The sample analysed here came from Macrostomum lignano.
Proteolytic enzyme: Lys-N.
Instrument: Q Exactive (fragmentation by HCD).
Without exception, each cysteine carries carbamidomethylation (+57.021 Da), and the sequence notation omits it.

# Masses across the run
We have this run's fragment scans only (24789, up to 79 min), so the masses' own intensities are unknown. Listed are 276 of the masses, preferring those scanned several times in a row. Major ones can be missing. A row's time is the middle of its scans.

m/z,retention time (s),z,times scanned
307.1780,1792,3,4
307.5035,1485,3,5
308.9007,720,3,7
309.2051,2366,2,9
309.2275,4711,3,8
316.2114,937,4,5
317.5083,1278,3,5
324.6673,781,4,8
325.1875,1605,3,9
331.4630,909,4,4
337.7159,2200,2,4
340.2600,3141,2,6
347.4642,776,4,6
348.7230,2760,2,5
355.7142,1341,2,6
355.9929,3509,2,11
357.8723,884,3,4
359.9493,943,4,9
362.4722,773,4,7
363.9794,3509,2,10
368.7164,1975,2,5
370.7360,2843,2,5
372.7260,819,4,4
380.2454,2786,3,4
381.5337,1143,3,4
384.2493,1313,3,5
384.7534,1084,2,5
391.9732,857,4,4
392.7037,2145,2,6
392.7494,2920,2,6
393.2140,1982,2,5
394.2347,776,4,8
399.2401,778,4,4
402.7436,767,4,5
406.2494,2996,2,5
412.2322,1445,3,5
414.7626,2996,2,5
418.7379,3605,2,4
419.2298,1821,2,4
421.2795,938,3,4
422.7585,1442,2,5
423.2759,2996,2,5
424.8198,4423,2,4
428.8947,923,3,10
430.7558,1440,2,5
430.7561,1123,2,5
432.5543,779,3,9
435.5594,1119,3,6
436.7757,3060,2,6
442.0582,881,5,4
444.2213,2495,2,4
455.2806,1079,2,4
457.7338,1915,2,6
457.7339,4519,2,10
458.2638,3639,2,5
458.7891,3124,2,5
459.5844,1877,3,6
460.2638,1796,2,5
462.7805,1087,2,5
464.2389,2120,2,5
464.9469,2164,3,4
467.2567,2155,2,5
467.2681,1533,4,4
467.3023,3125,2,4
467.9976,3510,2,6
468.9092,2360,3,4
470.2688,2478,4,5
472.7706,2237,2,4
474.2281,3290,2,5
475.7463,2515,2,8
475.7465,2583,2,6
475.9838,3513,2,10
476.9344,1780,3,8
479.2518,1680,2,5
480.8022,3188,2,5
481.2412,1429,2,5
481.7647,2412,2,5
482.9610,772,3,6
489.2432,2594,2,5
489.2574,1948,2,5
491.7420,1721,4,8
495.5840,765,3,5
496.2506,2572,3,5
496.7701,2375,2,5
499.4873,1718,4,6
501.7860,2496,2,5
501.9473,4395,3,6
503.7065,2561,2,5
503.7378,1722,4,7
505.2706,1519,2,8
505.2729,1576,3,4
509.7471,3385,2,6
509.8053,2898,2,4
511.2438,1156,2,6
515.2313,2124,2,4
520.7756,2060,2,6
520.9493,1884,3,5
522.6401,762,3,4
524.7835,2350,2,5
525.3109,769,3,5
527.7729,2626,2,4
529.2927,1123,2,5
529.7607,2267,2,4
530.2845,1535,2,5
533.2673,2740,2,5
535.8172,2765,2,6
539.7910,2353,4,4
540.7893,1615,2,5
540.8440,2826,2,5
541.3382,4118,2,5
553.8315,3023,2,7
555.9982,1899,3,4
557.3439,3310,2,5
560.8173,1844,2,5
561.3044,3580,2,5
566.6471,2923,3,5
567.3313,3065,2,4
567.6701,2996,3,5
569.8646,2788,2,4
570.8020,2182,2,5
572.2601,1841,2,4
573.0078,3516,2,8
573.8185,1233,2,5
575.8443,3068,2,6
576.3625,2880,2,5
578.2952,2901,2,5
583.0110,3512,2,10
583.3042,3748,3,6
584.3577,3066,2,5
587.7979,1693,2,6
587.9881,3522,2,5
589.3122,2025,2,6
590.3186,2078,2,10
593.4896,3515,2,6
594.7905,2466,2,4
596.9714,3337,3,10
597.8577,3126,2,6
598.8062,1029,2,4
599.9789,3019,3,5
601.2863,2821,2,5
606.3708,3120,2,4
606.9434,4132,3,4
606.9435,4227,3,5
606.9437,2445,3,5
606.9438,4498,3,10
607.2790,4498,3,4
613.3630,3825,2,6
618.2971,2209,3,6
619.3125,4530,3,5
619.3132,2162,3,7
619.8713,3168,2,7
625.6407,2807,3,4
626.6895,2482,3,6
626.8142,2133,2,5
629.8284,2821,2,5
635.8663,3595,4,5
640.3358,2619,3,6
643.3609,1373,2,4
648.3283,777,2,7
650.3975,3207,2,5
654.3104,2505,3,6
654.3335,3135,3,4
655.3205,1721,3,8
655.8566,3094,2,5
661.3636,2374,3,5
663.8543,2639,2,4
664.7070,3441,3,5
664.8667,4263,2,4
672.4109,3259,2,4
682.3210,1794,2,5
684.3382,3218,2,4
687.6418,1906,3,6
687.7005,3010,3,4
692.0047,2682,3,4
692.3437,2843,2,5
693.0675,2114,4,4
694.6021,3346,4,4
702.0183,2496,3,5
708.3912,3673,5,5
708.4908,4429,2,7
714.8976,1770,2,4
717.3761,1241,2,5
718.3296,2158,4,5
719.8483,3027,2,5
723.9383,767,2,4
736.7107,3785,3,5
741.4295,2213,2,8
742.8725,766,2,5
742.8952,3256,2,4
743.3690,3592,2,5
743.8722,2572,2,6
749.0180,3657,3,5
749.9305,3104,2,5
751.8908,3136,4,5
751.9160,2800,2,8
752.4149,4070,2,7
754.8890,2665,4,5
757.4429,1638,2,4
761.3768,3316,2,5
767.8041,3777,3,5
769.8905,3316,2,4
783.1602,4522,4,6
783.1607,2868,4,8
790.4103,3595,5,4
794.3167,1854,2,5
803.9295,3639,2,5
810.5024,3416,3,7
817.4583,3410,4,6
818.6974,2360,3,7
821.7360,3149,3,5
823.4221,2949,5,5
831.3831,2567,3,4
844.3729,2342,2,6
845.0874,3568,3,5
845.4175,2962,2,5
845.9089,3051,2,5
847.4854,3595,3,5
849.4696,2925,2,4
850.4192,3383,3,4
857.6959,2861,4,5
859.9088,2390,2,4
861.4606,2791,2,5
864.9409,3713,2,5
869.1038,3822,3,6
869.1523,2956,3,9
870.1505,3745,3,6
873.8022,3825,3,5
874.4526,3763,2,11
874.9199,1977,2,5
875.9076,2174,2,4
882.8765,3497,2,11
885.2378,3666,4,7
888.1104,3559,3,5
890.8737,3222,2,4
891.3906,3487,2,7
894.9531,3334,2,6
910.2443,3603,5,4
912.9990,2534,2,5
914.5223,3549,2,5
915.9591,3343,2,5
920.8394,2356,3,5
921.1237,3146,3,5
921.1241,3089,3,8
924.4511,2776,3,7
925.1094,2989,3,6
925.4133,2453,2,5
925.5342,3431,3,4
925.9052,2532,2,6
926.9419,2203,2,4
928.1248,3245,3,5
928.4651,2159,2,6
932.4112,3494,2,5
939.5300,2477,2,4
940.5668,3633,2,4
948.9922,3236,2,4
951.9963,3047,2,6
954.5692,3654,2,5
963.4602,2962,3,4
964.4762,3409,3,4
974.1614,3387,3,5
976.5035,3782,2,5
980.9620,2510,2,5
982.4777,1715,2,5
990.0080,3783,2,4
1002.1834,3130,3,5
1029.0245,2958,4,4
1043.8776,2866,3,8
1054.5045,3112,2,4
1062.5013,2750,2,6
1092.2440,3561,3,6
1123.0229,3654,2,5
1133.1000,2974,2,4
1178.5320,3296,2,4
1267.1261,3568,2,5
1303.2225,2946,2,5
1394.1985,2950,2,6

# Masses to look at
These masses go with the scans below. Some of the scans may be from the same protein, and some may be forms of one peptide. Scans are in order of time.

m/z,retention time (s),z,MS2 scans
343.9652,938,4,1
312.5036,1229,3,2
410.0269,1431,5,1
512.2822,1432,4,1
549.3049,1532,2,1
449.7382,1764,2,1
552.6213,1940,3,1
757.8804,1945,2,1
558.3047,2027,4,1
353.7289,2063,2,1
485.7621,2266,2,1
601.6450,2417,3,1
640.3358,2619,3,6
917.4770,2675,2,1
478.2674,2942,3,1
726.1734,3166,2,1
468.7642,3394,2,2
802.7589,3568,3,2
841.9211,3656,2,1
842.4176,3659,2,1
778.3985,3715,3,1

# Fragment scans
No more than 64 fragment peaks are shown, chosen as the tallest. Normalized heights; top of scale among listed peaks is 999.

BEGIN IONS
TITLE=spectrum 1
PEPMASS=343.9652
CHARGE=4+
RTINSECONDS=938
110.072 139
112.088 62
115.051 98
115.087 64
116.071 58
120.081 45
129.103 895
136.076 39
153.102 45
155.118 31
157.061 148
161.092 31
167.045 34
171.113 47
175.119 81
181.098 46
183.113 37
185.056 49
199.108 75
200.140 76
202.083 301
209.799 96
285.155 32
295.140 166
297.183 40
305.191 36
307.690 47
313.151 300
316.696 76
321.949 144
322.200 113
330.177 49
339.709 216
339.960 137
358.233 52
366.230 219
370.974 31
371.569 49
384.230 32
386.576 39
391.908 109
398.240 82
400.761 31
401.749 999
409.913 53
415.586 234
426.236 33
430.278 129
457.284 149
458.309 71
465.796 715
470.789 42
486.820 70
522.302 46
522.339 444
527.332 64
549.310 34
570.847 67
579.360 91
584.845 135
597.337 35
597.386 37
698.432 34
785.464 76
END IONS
Assignments: y4+ (458.31) | y6++ +TR (358.23) | y7++ +S (401.75) | y8++ +K (465.80) | y9++ +I (522.34) | y10++ +N (579.36) | y10+++ (386.58) | y11+++ +S (415.59) | b3+ +KSN (330.18) | y2-H2O+ (171.11) | y5-NH3+ (597.39) | y6-NH3+ (698.43) | y7-NH3+ (785.46) | y8-NH3++ (457.28) | y10-NH3++ (570.85) | b2-NH3+ (199.11) | b3-NH3+ (313.15) | b4-NH3+ (426.24) | precursor-NH3++++ (339.71) | int(SN) (202.08) | R-NH3 immonium (112.09) | precursor-NH3++++ isotope (339.96)
Candidate peptides:
- KSNIKSTRIRVA (99%)
Source protein: Arginine kinase (BOX15_Mlig012848g1, A0A267GWT9)

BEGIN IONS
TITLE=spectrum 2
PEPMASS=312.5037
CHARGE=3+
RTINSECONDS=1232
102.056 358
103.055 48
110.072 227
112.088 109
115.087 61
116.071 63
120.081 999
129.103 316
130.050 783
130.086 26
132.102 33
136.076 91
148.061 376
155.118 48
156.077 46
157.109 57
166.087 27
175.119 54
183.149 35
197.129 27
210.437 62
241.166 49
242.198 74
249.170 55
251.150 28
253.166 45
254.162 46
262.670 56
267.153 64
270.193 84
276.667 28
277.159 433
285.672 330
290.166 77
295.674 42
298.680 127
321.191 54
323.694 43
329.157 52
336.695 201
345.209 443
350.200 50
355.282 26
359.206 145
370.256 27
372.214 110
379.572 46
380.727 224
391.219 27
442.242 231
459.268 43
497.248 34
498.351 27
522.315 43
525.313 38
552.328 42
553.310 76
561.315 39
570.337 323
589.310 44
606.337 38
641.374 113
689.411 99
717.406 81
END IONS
Assignments: y1+ +E (148.06) | b5+ (570.34) | b5++ (285.67) | b6+ +F (717.41) | b6++ (359.21) | y1-H2O+ (130.05) | b5-H2O+ (552.33) | b5-NH3+ (553.31) | b5-H2O++ (276.67) | b5-NH3++ (277.16) | b6-H2O++ (350.20) | a6+ (689.41) | int(LR-CO) (242.20) | int(LR) (270.19) | int(RGD) (329.16) | int(LRGD) (442.24) | E immonium (102.06) | R-NH3 immonium (112.09) | F immonium (120.08)
Candidate peptides:
- KLRGDFAE (90%)
Source protein: Arginine kinase (BOX15_Mlig012848g1, A0A267GWT9)

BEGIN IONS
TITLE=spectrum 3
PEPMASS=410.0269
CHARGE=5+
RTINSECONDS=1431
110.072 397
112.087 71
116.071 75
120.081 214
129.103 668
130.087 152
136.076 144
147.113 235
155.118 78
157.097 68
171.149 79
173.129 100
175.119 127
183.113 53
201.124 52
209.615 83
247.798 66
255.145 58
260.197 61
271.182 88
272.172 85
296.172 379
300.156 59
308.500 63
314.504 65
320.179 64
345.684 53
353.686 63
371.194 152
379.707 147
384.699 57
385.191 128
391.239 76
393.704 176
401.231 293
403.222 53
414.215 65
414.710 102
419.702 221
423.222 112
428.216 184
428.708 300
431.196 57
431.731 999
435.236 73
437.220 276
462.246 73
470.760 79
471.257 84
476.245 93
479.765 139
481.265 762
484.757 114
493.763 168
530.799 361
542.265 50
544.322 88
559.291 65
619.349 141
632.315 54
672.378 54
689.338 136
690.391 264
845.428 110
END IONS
Assignments: y1+ +R (175.12) | y2+ +P (272.17) | y3+ +Y (435.24) | y4++ +R (296.17) | y5++ +D (353.69) | y6++ +V (403.22) | y7++ +G (431.73) | y8++ +V (481.27) | y9++ +V (530.80) | b6++ (393.70) | b7++ +S (437.22) | b8++ +L (493.76) | y2-NH3+ (255.15) | y5-NH3+ (689.34) | y7-NH3+ (845.43) | y7-NH3++ (423.22) | b5-NH3+ (632.32) | b6-H2O++ (384.70) | b6-NH3++ (385.19) | b7-H2O++ (428.22) | b7-NH3++ (428.71) | b8-H2O++ (484.76) | int(VG-CO) (129.10) | int(VG) (157.10) | int(SL-CO) (173.13) | int(SL-H2O) (183.11) | int(SL) (201.12) | int(VGVD) (371.19) | H immonium (110.07) | R-NH3 immonium (112.09) | Y immonium (136.08)
Candidate peptides:
- KRNYSHSLVVGVDRYPR (99%)
Source protein: Large ribosomal subunit protein eL27 (A0A1I8IN02)

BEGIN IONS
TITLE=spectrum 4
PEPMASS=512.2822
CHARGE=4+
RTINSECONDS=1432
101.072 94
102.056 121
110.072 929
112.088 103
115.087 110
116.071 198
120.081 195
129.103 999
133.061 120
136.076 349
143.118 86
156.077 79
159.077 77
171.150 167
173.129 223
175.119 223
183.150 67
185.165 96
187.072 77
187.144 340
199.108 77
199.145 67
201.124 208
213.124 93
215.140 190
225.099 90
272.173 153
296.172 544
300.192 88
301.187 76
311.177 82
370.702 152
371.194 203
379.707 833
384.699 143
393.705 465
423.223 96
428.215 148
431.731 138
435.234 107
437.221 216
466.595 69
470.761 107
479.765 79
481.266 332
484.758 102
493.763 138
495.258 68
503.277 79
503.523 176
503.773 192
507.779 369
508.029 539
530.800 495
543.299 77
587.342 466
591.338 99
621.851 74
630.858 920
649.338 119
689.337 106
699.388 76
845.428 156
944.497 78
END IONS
Same neutral mass as scan 3, at another charge and at about the same time. Shared peaks include that scan's b8++, y1+, y2+, y3+, y4++, y7++, y8++ and y9++.
Assignments: y1+ +R (175.12) | y2+ +P (272.17) | y3+ +Y (435.23) | y4+ +R (591.34) | y4++ (296.17) | y7++ +GVD (431.73) | y8++ +V (481.27) | y9++ +V (530.80) | y10++ +L (587.34) | y11++ +S (630.86) | y12++ +H (699.39) | y12+++ (466.60) | b5+ (649.34) | b6++ +H (393.71) | b7++ +S (437.22) | b8++ +L (493.76) | b9++ +V (543.30) | y5-NH3+ (689.34) | y7-NH3+ (845.43) | y7-NH3++ (423.22) | y8-NH3+ (944.50) | y11-H2O++ (621.85) | b6-H2O++ (384.70) | b7-H2O++ (428.22) | b8-H2O++ (484.76) | precursor-H2O++++ (507.78) | precursor-NH3++++ (508.03) | int(VV-CO) (171.15) | int(SL-CO) (173.13) | int(VV) (199.15) | int(SL) (201.12) | int(SH) (225.10) | int(SLV) (300.19) | int(VGVD) (371.19) | H immonium (110.07) | R-NH3 immonium (112.09) | Y immonium (136.08)
Candidate peptides:
- KRNYSHSLVVGVDRYPR (99%)
Source protein: Large ribosomal subunit protein eL27 (A0A1I8IN02)

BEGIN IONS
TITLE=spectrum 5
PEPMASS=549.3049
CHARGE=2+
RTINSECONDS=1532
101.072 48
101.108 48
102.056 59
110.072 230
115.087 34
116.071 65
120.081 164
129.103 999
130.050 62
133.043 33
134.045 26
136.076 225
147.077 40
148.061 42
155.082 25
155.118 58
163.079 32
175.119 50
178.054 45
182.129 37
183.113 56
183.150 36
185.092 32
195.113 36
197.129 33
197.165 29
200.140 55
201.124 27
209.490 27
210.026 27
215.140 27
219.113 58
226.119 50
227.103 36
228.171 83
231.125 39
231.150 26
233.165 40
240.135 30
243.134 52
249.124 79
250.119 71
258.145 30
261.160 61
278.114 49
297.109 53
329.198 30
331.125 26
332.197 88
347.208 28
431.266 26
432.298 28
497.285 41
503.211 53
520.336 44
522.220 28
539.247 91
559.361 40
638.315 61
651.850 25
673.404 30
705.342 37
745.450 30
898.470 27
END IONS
Assignments: y1+ +D (134.05) | y2+ +Y (297.11) | y4+ +KN (539.25) | y5+ +V (638.32) | y7+ +FI (898.47) | b2+ +KA (200.14) | b3+ +F (347.21) | b5+ +IV (559.36) | y4-NH3+ (522.22) | b2-H2O+ (182.13) | b2-NH3+ (183.11) | b3-H2O+ (329.20) | a1+ (101.11) | int(AFI) (332.20) | int(AFIV) (431.27) | F immonium (120.08) | Y immonium (136.08)
Candidate peptides:
- KAFIVKNYD (99%)
Source protein: Large ribosomal subunit protein eL27 (A0A1I8IN02)

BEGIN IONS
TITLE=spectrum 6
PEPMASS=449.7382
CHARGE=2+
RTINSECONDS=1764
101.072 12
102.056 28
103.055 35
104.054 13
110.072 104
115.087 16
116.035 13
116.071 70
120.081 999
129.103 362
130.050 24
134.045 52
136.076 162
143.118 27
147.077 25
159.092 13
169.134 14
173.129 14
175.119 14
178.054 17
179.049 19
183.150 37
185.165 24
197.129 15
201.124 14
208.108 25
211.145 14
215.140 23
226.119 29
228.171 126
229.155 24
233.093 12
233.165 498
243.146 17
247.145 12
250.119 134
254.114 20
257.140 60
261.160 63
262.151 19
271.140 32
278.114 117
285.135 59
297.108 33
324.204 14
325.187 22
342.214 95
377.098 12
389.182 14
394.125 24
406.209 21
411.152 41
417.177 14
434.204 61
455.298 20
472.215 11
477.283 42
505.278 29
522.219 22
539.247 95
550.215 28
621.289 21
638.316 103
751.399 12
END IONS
Compared with scan 5, this peptide measures about 199.13 Da lighter. The peaks in common include scan 5's y1+, y2+, y4+ and y5+.
Assignments: y1+ +D (134.05) | y2+ +Y (297.11) | y3+ +N (411.15) | y4+ +K (539.25) | y5+ +V (638.32) | y6+ +I (751.40) | b2+ +FI (261.16) | y1-H2O+ (116.04) | y3-NH3+ (394.13) | y4-NH3+ (522.22) | y5-NH3+ (621.29) | b3-H2O+ (342.21) | a2+ (233.17) | int(VK) (228.17) | int(KN) (243.15) | int(NY-CO) (250.12) | int(NY) (278.11) | int(KNY) (406.21) | int(IVKN) (455.30) | int(VKNY) (505.28) | F immonium (120.08) | Y immonium (136.08)
Candidate peptides:
- FIVKNYD (99%)
Source protein: Large ribosomal subunit protein eL27 (A0A1I8IN02)

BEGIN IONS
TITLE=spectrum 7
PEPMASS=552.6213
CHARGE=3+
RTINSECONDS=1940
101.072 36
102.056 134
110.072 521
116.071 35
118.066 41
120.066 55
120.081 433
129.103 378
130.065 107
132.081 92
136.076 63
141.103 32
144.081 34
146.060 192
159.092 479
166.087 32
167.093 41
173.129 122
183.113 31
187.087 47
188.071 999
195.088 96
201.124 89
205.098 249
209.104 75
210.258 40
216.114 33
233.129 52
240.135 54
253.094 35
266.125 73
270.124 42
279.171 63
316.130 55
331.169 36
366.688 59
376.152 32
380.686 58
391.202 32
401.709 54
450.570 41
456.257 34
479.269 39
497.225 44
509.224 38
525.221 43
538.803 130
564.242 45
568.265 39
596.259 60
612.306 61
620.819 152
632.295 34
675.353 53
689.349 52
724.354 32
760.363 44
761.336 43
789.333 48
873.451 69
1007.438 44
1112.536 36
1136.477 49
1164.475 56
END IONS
Assignments: nothing assigned
Candidate peptides: none found

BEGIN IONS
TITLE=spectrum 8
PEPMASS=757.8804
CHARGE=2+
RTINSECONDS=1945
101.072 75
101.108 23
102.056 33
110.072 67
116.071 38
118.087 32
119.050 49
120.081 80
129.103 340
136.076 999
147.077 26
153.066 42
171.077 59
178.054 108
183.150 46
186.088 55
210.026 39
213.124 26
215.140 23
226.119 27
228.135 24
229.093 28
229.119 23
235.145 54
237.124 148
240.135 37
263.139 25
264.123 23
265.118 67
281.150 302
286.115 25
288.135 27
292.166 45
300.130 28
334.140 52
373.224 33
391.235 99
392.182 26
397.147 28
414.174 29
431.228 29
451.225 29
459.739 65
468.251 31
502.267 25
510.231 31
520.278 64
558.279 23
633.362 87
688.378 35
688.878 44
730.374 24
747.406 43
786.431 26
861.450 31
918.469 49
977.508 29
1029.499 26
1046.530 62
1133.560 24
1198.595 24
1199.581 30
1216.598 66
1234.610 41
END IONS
Assignments: y1+ +V (118.09) | y2+ +Y (281.15) | b2+ +KY (292.17) | b3+ +V (391.24) | b4+ +E (520.28) | b5+ +L (633.36) | b6+ +N (747.41) | b7+ +N (861.45) | b7++ (431.23) | b8+ +G (918.47) | b8++ (459.74) | b9+ +Q (1046.53) | b10+ +S (1133.56) | b11+ +T (1234.61) | y2-H2O+ (263.14) | y4-H2O+ (451.23) | b3-H2O+ (373.22) | b4-H2O+ (502.27) | b6-NH3+ (730.37) | b9-NH3+ (1029.50) | b10-H2O++ (558.28) | b11-H2O+ (1216.60) | a1+ (101.11) | int(GQ) (186.09) | int(LN) (228.14) | int(NN) (229.09) | int(VE) (229.12) | int(TY-CO) (237.12) | int(TY) (265.12) | int(NNG) (286.12) | int(NGQ) (300.13) | int(YVE) (392.18) | int(NNGQ) (414.17) | Q immonium (101.07) | E immonium (102.06) | Y immonium (136.08)
Candidate peptides:
- KYVELNNGQSTYV (99%)
Source protein: Fe2OG dioxygenase domain-containing protein (A0A1I8IMM4)

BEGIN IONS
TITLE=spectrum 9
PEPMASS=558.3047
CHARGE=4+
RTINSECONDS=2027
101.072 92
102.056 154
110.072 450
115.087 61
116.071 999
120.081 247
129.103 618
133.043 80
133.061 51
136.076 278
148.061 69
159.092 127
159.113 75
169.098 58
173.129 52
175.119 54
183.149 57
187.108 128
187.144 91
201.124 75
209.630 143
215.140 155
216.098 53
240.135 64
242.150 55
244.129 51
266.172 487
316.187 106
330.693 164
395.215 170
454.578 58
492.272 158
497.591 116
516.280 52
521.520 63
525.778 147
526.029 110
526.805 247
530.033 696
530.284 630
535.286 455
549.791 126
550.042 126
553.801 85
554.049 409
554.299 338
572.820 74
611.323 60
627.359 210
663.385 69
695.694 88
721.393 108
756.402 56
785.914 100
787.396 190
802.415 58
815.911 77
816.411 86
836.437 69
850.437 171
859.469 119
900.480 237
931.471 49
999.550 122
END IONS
Assignments: y4++ (266.17) | y5++ +E (330.69) | y6++ +E (395.22) | y8++ +LE (516.28) | y9++ +L (572.82) | y12+++ +SSR (492.27) | y13+++ +E (535.29) | y15+++ +LD (611.32) | b5+ (627.36) | b6+ +E (756.40) | b12++ (721.39) | b13++ +E (785.91) | b14++ +E (850.44) | precursor-H2O++++ (553.80) | precursor-NH3++++ (554.05) | E immonium (102.06) | precursor-NH3++++ isotope (554.30)
Candidate peptides:
- KNRLDESSRLLEEESRRL (90%)
Source protein: Pecanex-like protein (A0A1I8GSA1)

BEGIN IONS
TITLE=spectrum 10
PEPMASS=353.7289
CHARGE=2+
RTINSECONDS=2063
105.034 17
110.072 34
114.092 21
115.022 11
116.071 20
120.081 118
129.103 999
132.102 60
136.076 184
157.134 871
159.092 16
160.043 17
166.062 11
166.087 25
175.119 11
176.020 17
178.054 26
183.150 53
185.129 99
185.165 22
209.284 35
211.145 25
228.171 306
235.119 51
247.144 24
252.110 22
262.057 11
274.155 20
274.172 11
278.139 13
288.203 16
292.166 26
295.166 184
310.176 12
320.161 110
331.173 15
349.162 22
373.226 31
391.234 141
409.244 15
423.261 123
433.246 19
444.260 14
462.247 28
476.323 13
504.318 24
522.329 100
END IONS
Assignments: y1+ +P (116.07) | y3+ +PP (310.18) | y4+ +V (409.24) | y5+ +I (522.33) | b2+ +IA (185.13) | y3-H2O+ (292.17) | y4-H2O+ (391.23) | b5-H2O+ (476.32) | a2+ (157.13)
Candidate peptides:
- IAIVPPP (25%)
- IALVPPP (25%)
- LALVPPP (25%)
The I/L forms fit the peaks equally well.
Source protein: UspA domain-containing protein (BOX15_Mlig004296g1, A0A267FKB6), if the peptide is right

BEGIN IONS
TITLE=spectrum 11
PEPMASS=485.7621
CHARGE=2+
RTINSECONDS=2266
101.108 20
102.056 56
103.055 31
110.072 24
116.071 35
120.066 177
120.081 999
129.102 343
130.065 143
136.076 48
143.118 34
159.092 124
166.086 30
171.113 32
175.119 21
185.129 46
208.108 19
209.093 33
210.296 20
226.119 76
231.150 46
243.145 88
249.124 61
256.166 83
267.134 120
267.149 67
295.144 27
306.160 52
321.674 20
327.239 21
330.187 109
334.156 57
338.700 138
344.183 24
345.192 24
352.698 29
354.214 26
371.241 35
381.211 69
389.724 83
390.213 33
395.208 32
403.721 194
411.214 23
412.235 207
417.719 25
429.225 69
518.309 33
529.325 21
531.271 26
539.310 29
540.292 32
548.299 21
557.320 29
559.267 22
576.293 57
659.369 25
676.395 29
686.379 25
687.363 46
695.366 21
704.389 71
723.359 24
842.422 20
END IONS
Assignments: y1+ +T (120.07) | y2+ +F (267.13) | y6+ (842.42) | b2+ +KN (243.15) | b3+ +K (371.24) | b4+ +W (557.32) | b5+ +F (704.39) | b5++ (352.70) | y1-H2O+ (102.06) | y2-H2O+ (249.12) | b2-NH3+ (226.12) | b3-NH3+ (354.21) | b4-H2O+ (539.31) | b4-NH3+ (540.29) | b5-H2O+ (686.38) | b5-NH3+ (687.36) | b5-NH3++ (344.18) | b6-NH3++ (417.72) | a1+ (101.11) | a4+ (529.33) | a5+ (676.40) | int(FF-CO) (267.15) | int(FF) (295.14) | int(WF-CO) (306.16) | int(WF) (334.16) | int(NKW) (429.23) | int(NKWF) (576.29) | F immonium (120.08) | W immonium (159.09)
Candidate peptides:
- KNKWFFT (99%)
Source protein: Large ribosomal subunit protein eL27 (A0A1I8IN02)

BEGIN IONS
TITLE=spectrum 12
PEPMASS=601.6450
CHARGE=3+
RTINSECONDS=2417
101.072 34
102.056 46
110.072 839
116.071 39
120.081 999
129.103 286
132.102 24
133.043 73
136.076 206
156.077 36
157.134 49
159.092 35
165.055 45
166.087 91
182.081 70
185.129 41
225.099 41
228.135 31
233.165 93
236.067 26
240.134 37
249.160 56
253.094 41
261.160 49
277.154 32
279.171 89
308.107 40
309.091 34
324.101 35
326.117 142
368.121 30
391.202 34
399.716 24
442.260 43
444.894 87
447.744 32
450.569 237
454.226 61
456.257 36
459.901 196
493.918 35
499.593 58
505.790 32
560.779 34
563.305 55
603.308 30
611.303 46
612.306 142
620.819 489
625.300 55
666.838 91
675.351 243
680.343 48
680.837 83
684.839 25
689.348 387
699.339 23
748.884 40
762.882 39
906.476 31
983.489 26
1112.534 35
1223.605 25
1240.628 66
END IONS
Assignments: y1+ +F (166.09) | y2+ +L (279.17) | b6++ (399.72) | b7++ +L (456.26) | b8++ +V (505.79) | b10+ +DD (1240.63) | b10++ (620.82) | b11++ +H (689.35) | b12++ +F (762.88) | y2-H2O+ (261.16) | b2-H2O+ (240.13) | b6-NH3++ (391.20) | b7-NH3++ (447.74) | b10-NH3+ (1223.61) | b10-NH3++ (612.31) | b11-H2O++ (680.34) | b11-NH3++ (680.84) | int(DH-CO) (225.10) | int(DH) (253.09) | int(DDH) (368.12) | Q immonium (101.07) | E immonium (102.06) | H immonium (110.07) | F immonium (120.08)
Candidate peptides:
- KEQRQQLVDDHFLF (99%)
Source protein: Arginine kinase (BOX15_Mlig012848g1, A0A267GWT9)

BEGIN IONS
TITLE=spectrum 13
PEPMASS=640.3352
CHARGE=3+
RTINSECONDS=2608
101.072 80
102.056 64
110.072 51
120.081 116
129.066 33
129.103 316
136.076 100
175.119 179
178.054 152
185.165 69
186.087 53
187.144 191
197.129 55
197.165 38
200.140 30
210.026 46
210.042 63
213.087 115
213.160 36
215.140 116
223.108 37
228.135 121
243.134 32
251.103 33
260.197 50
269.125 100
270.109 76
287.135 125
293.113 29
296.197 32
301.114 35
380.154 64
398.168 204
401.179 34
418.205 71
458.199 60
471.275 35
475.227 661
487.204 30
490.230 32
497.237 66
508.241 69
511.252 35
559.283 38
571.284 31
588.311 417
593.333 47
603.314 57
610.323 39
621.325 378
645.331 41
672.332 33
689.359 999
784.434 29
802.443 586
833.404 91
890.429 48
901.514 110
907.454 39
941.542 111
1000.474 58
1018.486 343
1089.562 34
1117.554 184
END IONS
Assignments: nothing assigned
Candidate peptides: none found

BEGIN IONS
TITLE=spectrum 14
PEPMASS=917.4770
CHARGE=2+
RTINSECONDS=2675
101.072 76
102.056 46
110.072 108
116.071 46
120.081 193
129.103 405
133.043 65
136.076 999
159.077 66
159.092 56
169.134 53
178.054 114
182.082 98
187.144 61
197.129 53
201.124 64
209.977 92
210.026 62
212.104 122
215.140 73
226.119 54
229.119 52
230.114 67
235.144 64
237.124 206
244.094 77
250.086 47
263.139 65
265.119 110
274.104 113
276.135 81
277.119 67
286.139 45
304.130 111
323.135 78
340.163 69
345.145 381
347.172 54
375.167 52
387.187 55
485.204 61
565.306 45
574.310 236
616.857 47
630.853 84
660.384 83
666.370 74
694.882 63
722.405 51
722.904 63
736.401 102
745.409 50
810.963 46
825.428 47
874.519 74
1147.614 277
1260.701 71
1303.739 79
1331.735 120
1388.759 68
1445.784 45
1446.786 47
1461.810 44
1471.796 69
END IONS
Assignments: y1+ +Y (182.08) | y2+ +Y (345.15) | b5+ (660.38) | b7+ +TL (874.52) | b10+ +TGD (1147.61) | b10++ (574.31) | b11+ +L (1260.70) | b11++ (630.85) | b12+ +A (1331.74) | b12++ (666.37) | b13+ +G (1388.76) | b13++ (694.88) | b14++ +T (745.41) | y4-H2O+ (485.20) | b10-H2O++ (565.31) | b14-H2O+ (1471.80) | b14-H2O++ (736.40) | a12+ (1303.74) | int(TG) (159.08) | int(TL-CO) (187.14) | int(TL-H2O) (197.13) | int(DL-CO) (201.12) | int(AGT-H2O) (212.10) | int(TL) (215.14) | int(DL) (229.12) | int(AGT) (230.11) | int(TY-CO) (237.12) | int(TY) (265.12) | int(TGD) (274.10) | int(FE) (277.12) | int(GDL) (286.14) | int(LTGD) (387.19) | E immonium (102.06) | F immonium (120.08) | Y immonium (136.08)
Candidate peptides:
- KRVFETLTGDLAGTYY (99%)
Source protein: Arginine kinase (BOX15_Mlig012848g1, A0A267GWT9)

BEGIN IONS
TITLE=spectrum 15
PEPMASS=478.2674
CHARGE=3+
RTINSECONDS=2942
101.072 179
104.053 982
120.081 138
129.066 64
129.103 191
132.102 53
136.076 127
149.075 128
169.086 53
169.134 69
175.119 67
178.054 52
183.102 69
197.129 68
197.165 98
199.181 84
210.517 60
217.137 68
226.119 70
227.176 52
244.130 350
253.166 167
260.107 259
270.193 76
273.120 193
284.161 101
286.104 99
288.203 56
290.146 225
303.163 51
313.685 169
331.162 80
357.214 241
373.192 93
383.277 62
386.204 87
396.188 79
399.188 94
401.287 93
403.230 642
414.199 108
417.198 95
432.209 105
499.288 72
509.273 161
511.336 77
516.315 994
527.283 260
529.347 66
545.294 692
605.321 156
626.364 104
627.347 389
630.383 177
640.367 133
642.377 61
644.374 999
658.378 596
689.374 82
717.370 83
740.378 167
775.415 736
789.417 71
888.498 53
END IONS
Assignments: y1+ +R (175.12) | y2+ +D (290.15) | y3+ +I (403.23) | y4+ +L (516.32) | y5+ +Q (644.37) | b7+ (789.42) | y2-NH3+ (273.12) | y3-NH3+ (386.20) | y4-NH3+ (499.29) | y5-H2O+ (626.36) | y5-NH3+ (627.35) | y5-H2O++ (313.69) | int(LL-CO) (199.18) | int(LL) (227.18) | Q immonium (101.07) | M immonium (104.05)
Candidate peptides:
- KSLLEM(ox)AQLIDR (90%)
Source protein: Protein kinase domain-containing protein (A0A1I8GHQ2)

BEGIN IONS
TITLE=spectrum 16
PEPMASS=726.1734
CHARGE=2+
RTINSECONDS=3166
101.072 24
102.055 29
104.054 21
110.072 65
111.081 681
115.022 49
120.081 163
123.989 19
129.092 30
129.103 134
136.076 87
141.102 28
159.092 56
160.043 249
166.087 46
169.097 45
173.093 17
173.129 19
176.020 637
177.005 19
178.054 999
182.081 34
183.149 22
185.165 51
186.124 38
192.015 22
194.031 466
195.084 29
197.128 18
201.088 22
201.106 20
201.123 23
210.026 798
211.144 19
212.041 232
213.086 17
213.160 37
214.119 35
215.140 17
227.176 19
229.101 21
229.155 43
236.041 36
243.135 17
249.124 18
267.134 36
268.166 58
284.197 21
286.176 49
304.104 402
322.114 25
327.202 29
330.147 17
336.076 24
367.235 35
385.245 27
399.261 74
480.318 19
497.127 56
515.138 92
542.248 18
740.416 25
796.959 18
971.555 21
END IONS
Assignments: nothing assigned
Candidate peptides: no confident match

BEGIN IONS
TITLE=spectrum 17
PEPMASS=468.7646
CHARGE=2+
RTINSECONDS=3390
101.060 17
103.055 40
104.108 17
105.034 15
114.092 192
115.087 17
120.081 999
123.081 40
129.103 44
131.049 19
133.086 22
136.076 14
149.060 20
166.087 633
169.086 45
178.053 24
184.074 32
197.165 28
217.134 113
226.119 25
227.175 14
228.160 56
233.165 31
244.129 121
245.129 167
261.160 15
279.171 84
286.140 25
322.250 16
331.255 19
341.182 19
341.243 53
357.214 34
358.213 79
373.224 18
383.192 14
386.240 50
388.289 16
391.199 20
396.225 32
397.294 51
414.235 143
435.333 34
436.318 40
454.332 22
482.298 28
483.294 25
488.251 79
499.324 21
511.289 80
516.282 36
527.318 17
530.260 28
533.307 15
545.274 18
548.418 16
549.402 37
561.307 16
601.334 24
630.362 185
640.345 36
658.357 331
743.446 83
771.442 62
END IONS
Assignments: y1+ +F (166.09) | y2+ +L (279.17) | b2+ +KD (244.13) | b4+ +GL (414.24) | b5+ +P (511.29) | b6+ +F (658.36) | b7+ +L (771.44) | y2-H2O+ (261.16) | b2-H2O+ (226.12) | b4-H2O+ (396.23) | b6-H2O+ (640.35) | a4+ (386.24) | a5+ (483.29) | a6+ (630.36) | a7+ (743.45) | int(PF-CO) (217.13) | int(PF) (245.13) | int(DGL) (286.14) | int(LPF) (358.21) | int(DGLP) (383.19) | F immonium (120.08)
Candidate peptides:
- KDGLPFLF (99%)
Source protein: mannose-6-phosphate isomerase (BOX15_Mlig024161g1, A0A267FGL1)

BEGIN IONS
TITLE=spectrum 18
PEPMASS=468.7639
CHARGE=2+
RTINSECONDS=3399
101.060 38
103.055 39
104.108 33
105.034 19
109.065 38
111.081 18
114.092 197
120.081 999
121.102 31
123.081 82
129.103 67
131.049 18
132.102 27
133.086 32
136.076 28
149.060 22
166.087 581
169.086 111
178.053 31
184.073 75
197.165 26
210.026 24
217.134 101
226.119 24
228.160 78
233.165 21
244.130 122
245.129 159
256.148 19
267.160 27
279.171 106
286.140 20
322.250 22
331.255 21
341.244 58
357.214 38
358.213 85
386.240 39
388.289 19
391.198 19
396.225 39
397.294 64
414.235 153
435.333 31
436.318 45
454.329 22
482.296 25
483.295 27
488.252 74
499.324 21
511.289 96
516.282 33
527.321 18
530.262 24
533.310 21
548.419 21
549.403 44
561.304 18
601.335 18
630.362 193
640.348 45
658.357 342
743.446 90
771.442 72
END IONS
Same precursor as scan 17 and at about the same time. Recurring here: scan 17's b2+, b4+, b5+, b6+, b7+, y1+ and y2+.
Assignments: y1+ +F (166.09) | y2+ +L (279.17) | b2+ +KD (244.13) | b4+ +GL (414.24) | b5+ +P (511.29) | b5++ (256.15) | b6+ +F (658.36) | b7+ +L (771.44) | b2-H2O+ (226.12) | b4-H2O+ (396.23) | b6-H2O+ (640.35) | a4+ (386.24) | a5+ (483.30) | a6+ (630.36) | a7+ (743.45) | int(PF-CO) (217.13) | int(PF) (245.13) | int(DGL) (286.14) | int(LPF) (358.21) | F immonium (120.08)
Candidate peptides:
- KDGLPFLF (99%)
Source protein: mannose-6-phosphate isomerase (BOX15_Mlig024161g1, A0A267FGL1)

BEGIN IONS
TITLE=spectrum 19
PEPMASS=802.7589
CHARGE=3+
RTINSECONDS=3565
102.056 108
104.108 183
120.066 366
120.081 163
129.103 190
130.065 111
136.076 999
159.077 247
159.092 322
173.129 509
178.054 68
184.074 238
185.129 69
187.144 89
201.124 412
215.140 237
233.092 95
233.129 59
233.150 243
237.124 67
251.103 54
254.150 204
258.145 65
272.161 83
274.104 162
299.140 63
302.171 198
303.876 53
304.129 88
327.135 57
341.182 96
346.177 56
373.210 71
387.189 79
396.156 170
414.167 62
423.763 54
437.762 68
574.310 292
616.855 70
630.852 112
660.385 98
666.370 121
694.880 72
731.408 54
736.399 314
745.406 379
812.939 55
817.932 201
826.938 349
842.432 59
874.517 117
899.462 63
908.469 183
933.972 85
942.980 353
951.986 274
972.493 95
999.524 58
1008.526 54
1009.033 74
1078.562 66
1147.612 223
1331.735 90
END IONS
Compared with scan 14, the neutral mass is about 572.32 Da heavier. Recurring here: that scan's b7+, b10+, b10++, b11++, b12+, b12++, b13++ and b14++.
Assignments: y1+ +T (120.07) | y2+ +L (233.15) | b5+ (660.39) | b7+ +TL (874.52) | b7++ (437.76) | b10+ +TGD (1147.61) | b10++ (574.31) | b11++ +L (630.85) | b12+ +A (1331.74) | b12++ (666.37) | b13++ +G (694.88) | b14++ +T (745.41) | b15++ +Y (826.94) | b16++ +Y (908.47) | b17++ +S (951.99) | b18++ +L (1008.53) | y1-H2O+ (102.06) | y2-H2O+ (215.14) | y3-H2O+ (302.17) | y4-H2O+ (373.21) | b15-H2O++ (817.93) | b17-H2O++ (942.98) | b18-H2O++ (999.52) | b20-H2O++ (1078.56) | int(TG) (159.08) | int(SL-CO) (173.13) | int(LA) (185.13) | int(SL) (201.12) | int(YS-H2O) (233.09) | int(YS) (251.10) | int(LTG-H2O) (254.15) | int(LTG) (272.16) | int(TGD) (274.10) | int(YY-CO) (299.14) | int(YY) (327.14) | int(LTGD) (387.19) | int(YYS-H2O) (396.16) | int(YYS) (414.17) | F immonium (120.08) | Y immonium (136.08) | b18++ isotope (1009.03)
Candidate peptides:
- KRVFETLTGDLAGTYYSLASLT (99%)
Source protein: Arginine kinase (BOX15_Mlig012848g1, A0A267GWT9)

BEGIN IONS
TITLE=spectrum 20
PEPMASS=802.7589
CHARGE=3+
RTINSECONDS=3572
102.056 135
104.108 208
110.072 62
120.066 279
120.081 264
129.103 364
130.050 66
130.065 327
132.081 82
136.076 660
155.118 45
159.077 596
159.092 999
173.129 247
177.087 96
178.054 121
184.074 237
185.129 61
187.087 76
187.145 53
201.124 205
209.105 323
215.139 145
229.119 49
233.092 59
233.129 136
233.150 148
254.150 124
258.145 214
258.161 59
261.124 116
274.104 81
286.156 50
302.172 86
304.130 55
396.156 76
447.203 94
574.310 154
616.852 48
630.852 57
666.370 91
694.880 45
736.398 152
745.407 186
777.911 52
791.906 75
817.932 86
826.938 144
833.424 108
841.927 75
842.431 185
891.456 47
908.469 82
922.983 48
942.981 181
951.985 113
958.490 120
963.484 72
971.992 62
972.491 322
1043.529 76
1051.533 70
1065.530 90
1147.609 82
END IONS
The same precursor as scan 19 and at about the same time. Shared peaks include scan 19's b12++, b13++, b14++, b15++, b16++, b17++, y1+ and y2+.
Assignments: y1+ +T (120.07) | y2+ +L (233.15) | b10+ (1147.61) | b10++ (574.31) | b11++ +L (630.85) | b12++ +A (666.37) | b13++ +G (694.88) | b14++ +T (745.41) | b15++ +Y (826.94) | b16++ +Y (908.47) | b17++ +S (951.99) | y1-H2O+ (102.06) | y2-H2O+ (215.14) | y3-H2O+ (302.17) | b15-H2O++ (817.93) | b17-H2O++ (942.98) | int(TGD) (274.10) | F immonium (120.08) | Y immonium (136.08)
Candidate peptides:
- KRVFETLTGDLAGTYYSLASLT (90%)
Source protein: Arginine kinase (BOX15_Mlig012848g1, A0A267GWT9)

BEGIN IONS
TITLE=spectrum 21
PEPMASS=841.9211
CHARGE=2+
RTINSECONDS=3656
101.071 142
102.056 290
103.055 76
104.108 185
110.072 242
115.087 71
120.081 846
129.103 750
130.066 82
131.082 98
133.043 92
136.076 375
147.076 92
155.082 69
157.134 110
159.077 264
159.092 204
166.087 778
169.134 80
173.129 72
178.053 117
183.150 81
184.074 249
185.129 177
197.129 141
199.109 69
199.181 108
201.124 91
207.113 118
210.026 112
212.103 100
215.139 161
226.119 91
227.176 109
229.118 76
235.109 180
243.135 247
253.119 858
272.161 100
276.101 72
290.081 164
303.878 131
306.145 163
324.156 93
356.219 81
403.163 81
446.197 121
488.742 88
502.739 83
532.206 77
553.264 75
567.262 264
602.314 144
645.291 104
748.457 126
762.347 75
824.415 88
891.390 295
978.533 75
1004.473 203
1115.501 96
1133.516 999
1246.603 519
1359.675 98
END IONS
Assignments: y1+ +F (166.09) | y2+ +S (253.12) | y3+ +A (324.16) | b6+ (602.31) | b7+ +C (762.35) | b8+ +E (891.39) | b8++ (446.20) | b9+ +L (1004.47) | b9++ (502.74) | b10+ +E (1133.52) | b10++ (567.26) | b11+ +I (1246.60) | b12+ +L (1359.68) | y2-H2O+ (235.11) | y3-H2O+ (306.15) | b2-H2O+ (226.12) | b10-H2O+ (1115.50) | int(AS-CO) (131.08) | int(LA-CO) (157.13) | int(AS) (159.08) | int(SL-CO) (173.13) | int(LA) (185.13) | int(IL-CO) (199.18) | int(SL) (201.12) | int(EL-CO) (215.14) | int(IL) (227.18) | int(EL) (243.14) | int(LAS) (272.16) | int(CE) (290.08) | int(LEI) (356.22) | int(LCE) (403.16) | int(CELE) (532.21) | E immonium (102.06) | F immonium (120.08) | C(cam) immonium (133.04)
Candidate peptides:
- KDASSLCELEILASF (99%)
Source protein: VWFD domain-containing protein (BOX15_Mlig016097g3, A0A267E1K3)

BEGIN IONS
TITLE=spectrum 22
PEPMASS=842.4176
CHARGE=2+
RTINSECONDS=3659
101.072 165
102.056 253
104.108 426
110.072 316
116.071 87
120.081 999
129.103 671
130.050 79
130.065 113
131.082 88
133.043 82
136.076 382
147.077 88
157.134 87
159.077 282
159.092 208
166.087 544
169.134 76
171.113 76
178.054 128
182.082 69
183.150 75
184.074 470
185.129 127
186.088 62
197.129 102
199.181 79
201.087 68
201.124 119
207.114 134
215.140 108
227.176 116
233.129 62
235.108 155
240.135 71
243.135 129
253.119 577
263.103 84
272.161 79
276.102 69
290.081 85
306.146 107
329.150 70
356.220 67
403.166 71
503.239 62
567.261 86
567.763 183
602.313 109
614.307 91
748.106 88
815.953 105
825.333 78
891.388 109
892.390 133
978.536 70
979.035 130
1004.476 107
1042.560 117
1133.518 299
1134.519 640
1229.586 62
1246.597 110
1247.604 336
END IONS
Assignments: y1+ +F (166.09) | y2+ +S (253.12) | b6+ (602.31) | b8+ +CE (891.39) | b9+ +L (1004.48) | b10+ +E (1133.52) | b10++ (567.26) | b11+ +I (1246.60) | y2-H2O+ (235.11) | y3-H2O+ (306.15) | b11-NH3+ (1229.59) | int(LAS) (272.16) | int(LEI) (356.22) | int(LCE) (403.17) | E immonium (102.06) | F immonium (120.08) | C(cam) immonium (133.04) | b10++ isotope (567.76) | b8+ isotope (892.39) | b10+ isotope (1134.52) | b11+ isotope (1247.60)
Candidate peptides:
- KDASSLCELEILASF picked at isotope +1 (90%)
Source protein: VWFD domain-containing protein (BOX15_Mlig016097g3, A0A267E1K3)

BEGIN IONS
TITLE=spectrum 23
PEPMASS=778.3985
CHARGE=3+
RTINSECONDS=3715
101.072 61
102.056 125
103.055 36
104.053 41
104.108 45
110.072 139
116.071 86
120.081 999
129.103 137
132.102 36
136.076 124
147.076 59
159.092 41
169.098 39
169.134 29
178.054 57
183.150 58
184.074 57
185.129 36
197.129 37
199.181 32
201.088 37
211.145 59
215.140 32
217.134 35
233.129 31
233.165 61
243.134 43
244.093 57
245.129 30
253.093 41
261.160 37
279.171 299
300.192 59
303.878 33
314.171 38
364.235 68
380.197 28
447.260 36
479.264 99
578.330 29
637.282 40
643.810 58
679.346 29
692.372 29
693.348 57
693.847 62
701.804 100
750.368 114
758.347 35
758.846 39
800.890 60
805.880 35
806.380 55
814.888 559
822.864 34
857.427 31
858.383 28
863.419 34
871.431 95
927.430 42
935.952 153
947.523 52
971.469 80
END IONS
Assignments: nothing assigned
Candidate peptides: unidentified

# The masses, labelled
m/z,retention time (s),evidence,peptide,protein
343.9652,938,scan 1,KSNIKSTRIRVA,Arginine kinase (A0A267GWT9)
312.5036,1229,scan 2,KLRGDFAE,Arginine kinase (A0A267GWT9)
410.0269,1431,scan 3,KRNYSHSLVVGVDRYPR,Large ribosomal subunit protein eL27 (A0A1I8IN02)
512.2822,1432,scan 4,KRNYSHSLVVGVDRYPR,Large ribosomal subunit protein eL27 (A0A1I8IN02)
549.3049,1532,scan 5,KAFIVKNYD,Large ribosomal subunit protein eL27 (A0A1I8IN02)
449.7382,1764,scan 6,FIVKNYD,Large ribosomal subunit protein eL27 (A0A1I8IN02)
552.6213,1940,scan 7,not assigned,-
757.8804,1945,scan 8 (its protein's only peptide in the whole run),KYVELNNGQSTYV,Fe2OG dioxygenase domain-containing protein (A0A1I8IMM4) (rests on one peptide)
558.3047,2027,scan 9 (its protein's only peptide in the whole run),KNRLDESSRLLEEESRRL,Pecanex-like protein (A0A1I8GSA1) (rests on one peptide)
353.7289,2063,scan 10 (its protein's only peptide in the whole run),IAIVPPP (only a guess),"UspA domain-containing protein (A0A267FKB6), if the peptide is right (rests on one peptide)"
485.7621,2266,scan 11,KNKWFFT,Large ribosomal subunit protein eL27 (A0A1I8IN02)
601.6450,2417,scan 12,KEQRQQLVDDHFLF,Arginine kinase (A0A267GWT9)
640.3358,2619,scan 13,not assigned,-
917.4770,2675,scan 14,KRVFETLTGDLAGTYY,Arginine kinase (A0A267GWT9)
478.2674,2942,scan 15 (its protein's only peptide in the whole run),KSLLEM(ox)AQLIDR,Protein kinase domain-containing protein (A0A1I8GHQ2) (rests on one peptide)
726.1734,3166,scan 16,not assigned,-
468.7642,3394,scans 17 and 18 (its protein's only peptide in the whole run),KDGLPFLF,mannose-6-phosphate isomerase (A0A267FGL1) (rests on one peptide)
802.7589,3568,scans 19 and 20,KRVFETLTGDLAGTYYSLASLT,Arginine kinase (A0A267GWT9)
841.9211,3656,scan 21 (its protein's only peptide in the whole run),KDASSLCELEILASF,VWFD domain-containing protein (A0A267E1K3) (rests on one peptide)
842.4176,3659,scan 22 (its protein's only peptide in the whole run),KDASSLCELEILASF picked at isotope +1,VWFD domain-containing protein (A0A267E1K3) (rests on one peptide)
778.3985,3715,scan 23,not assigned,-

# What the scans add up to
- Scans 1, 2, 12, 14, 19 and 20: 5 peptides of Arginine kinase (BOX15_Mlig012848g1, A0A267GWT9). These scans cover residues 111-130 and 155-190 of its 367 residues.
- Scans 3, 4, 5, 6 and 11: 4 peptides of Large ribosomal subunit protein eL27 (A0A1I8IN02). These scans cover residues 90-98, 110-126 and 464-470 of its 476 residues.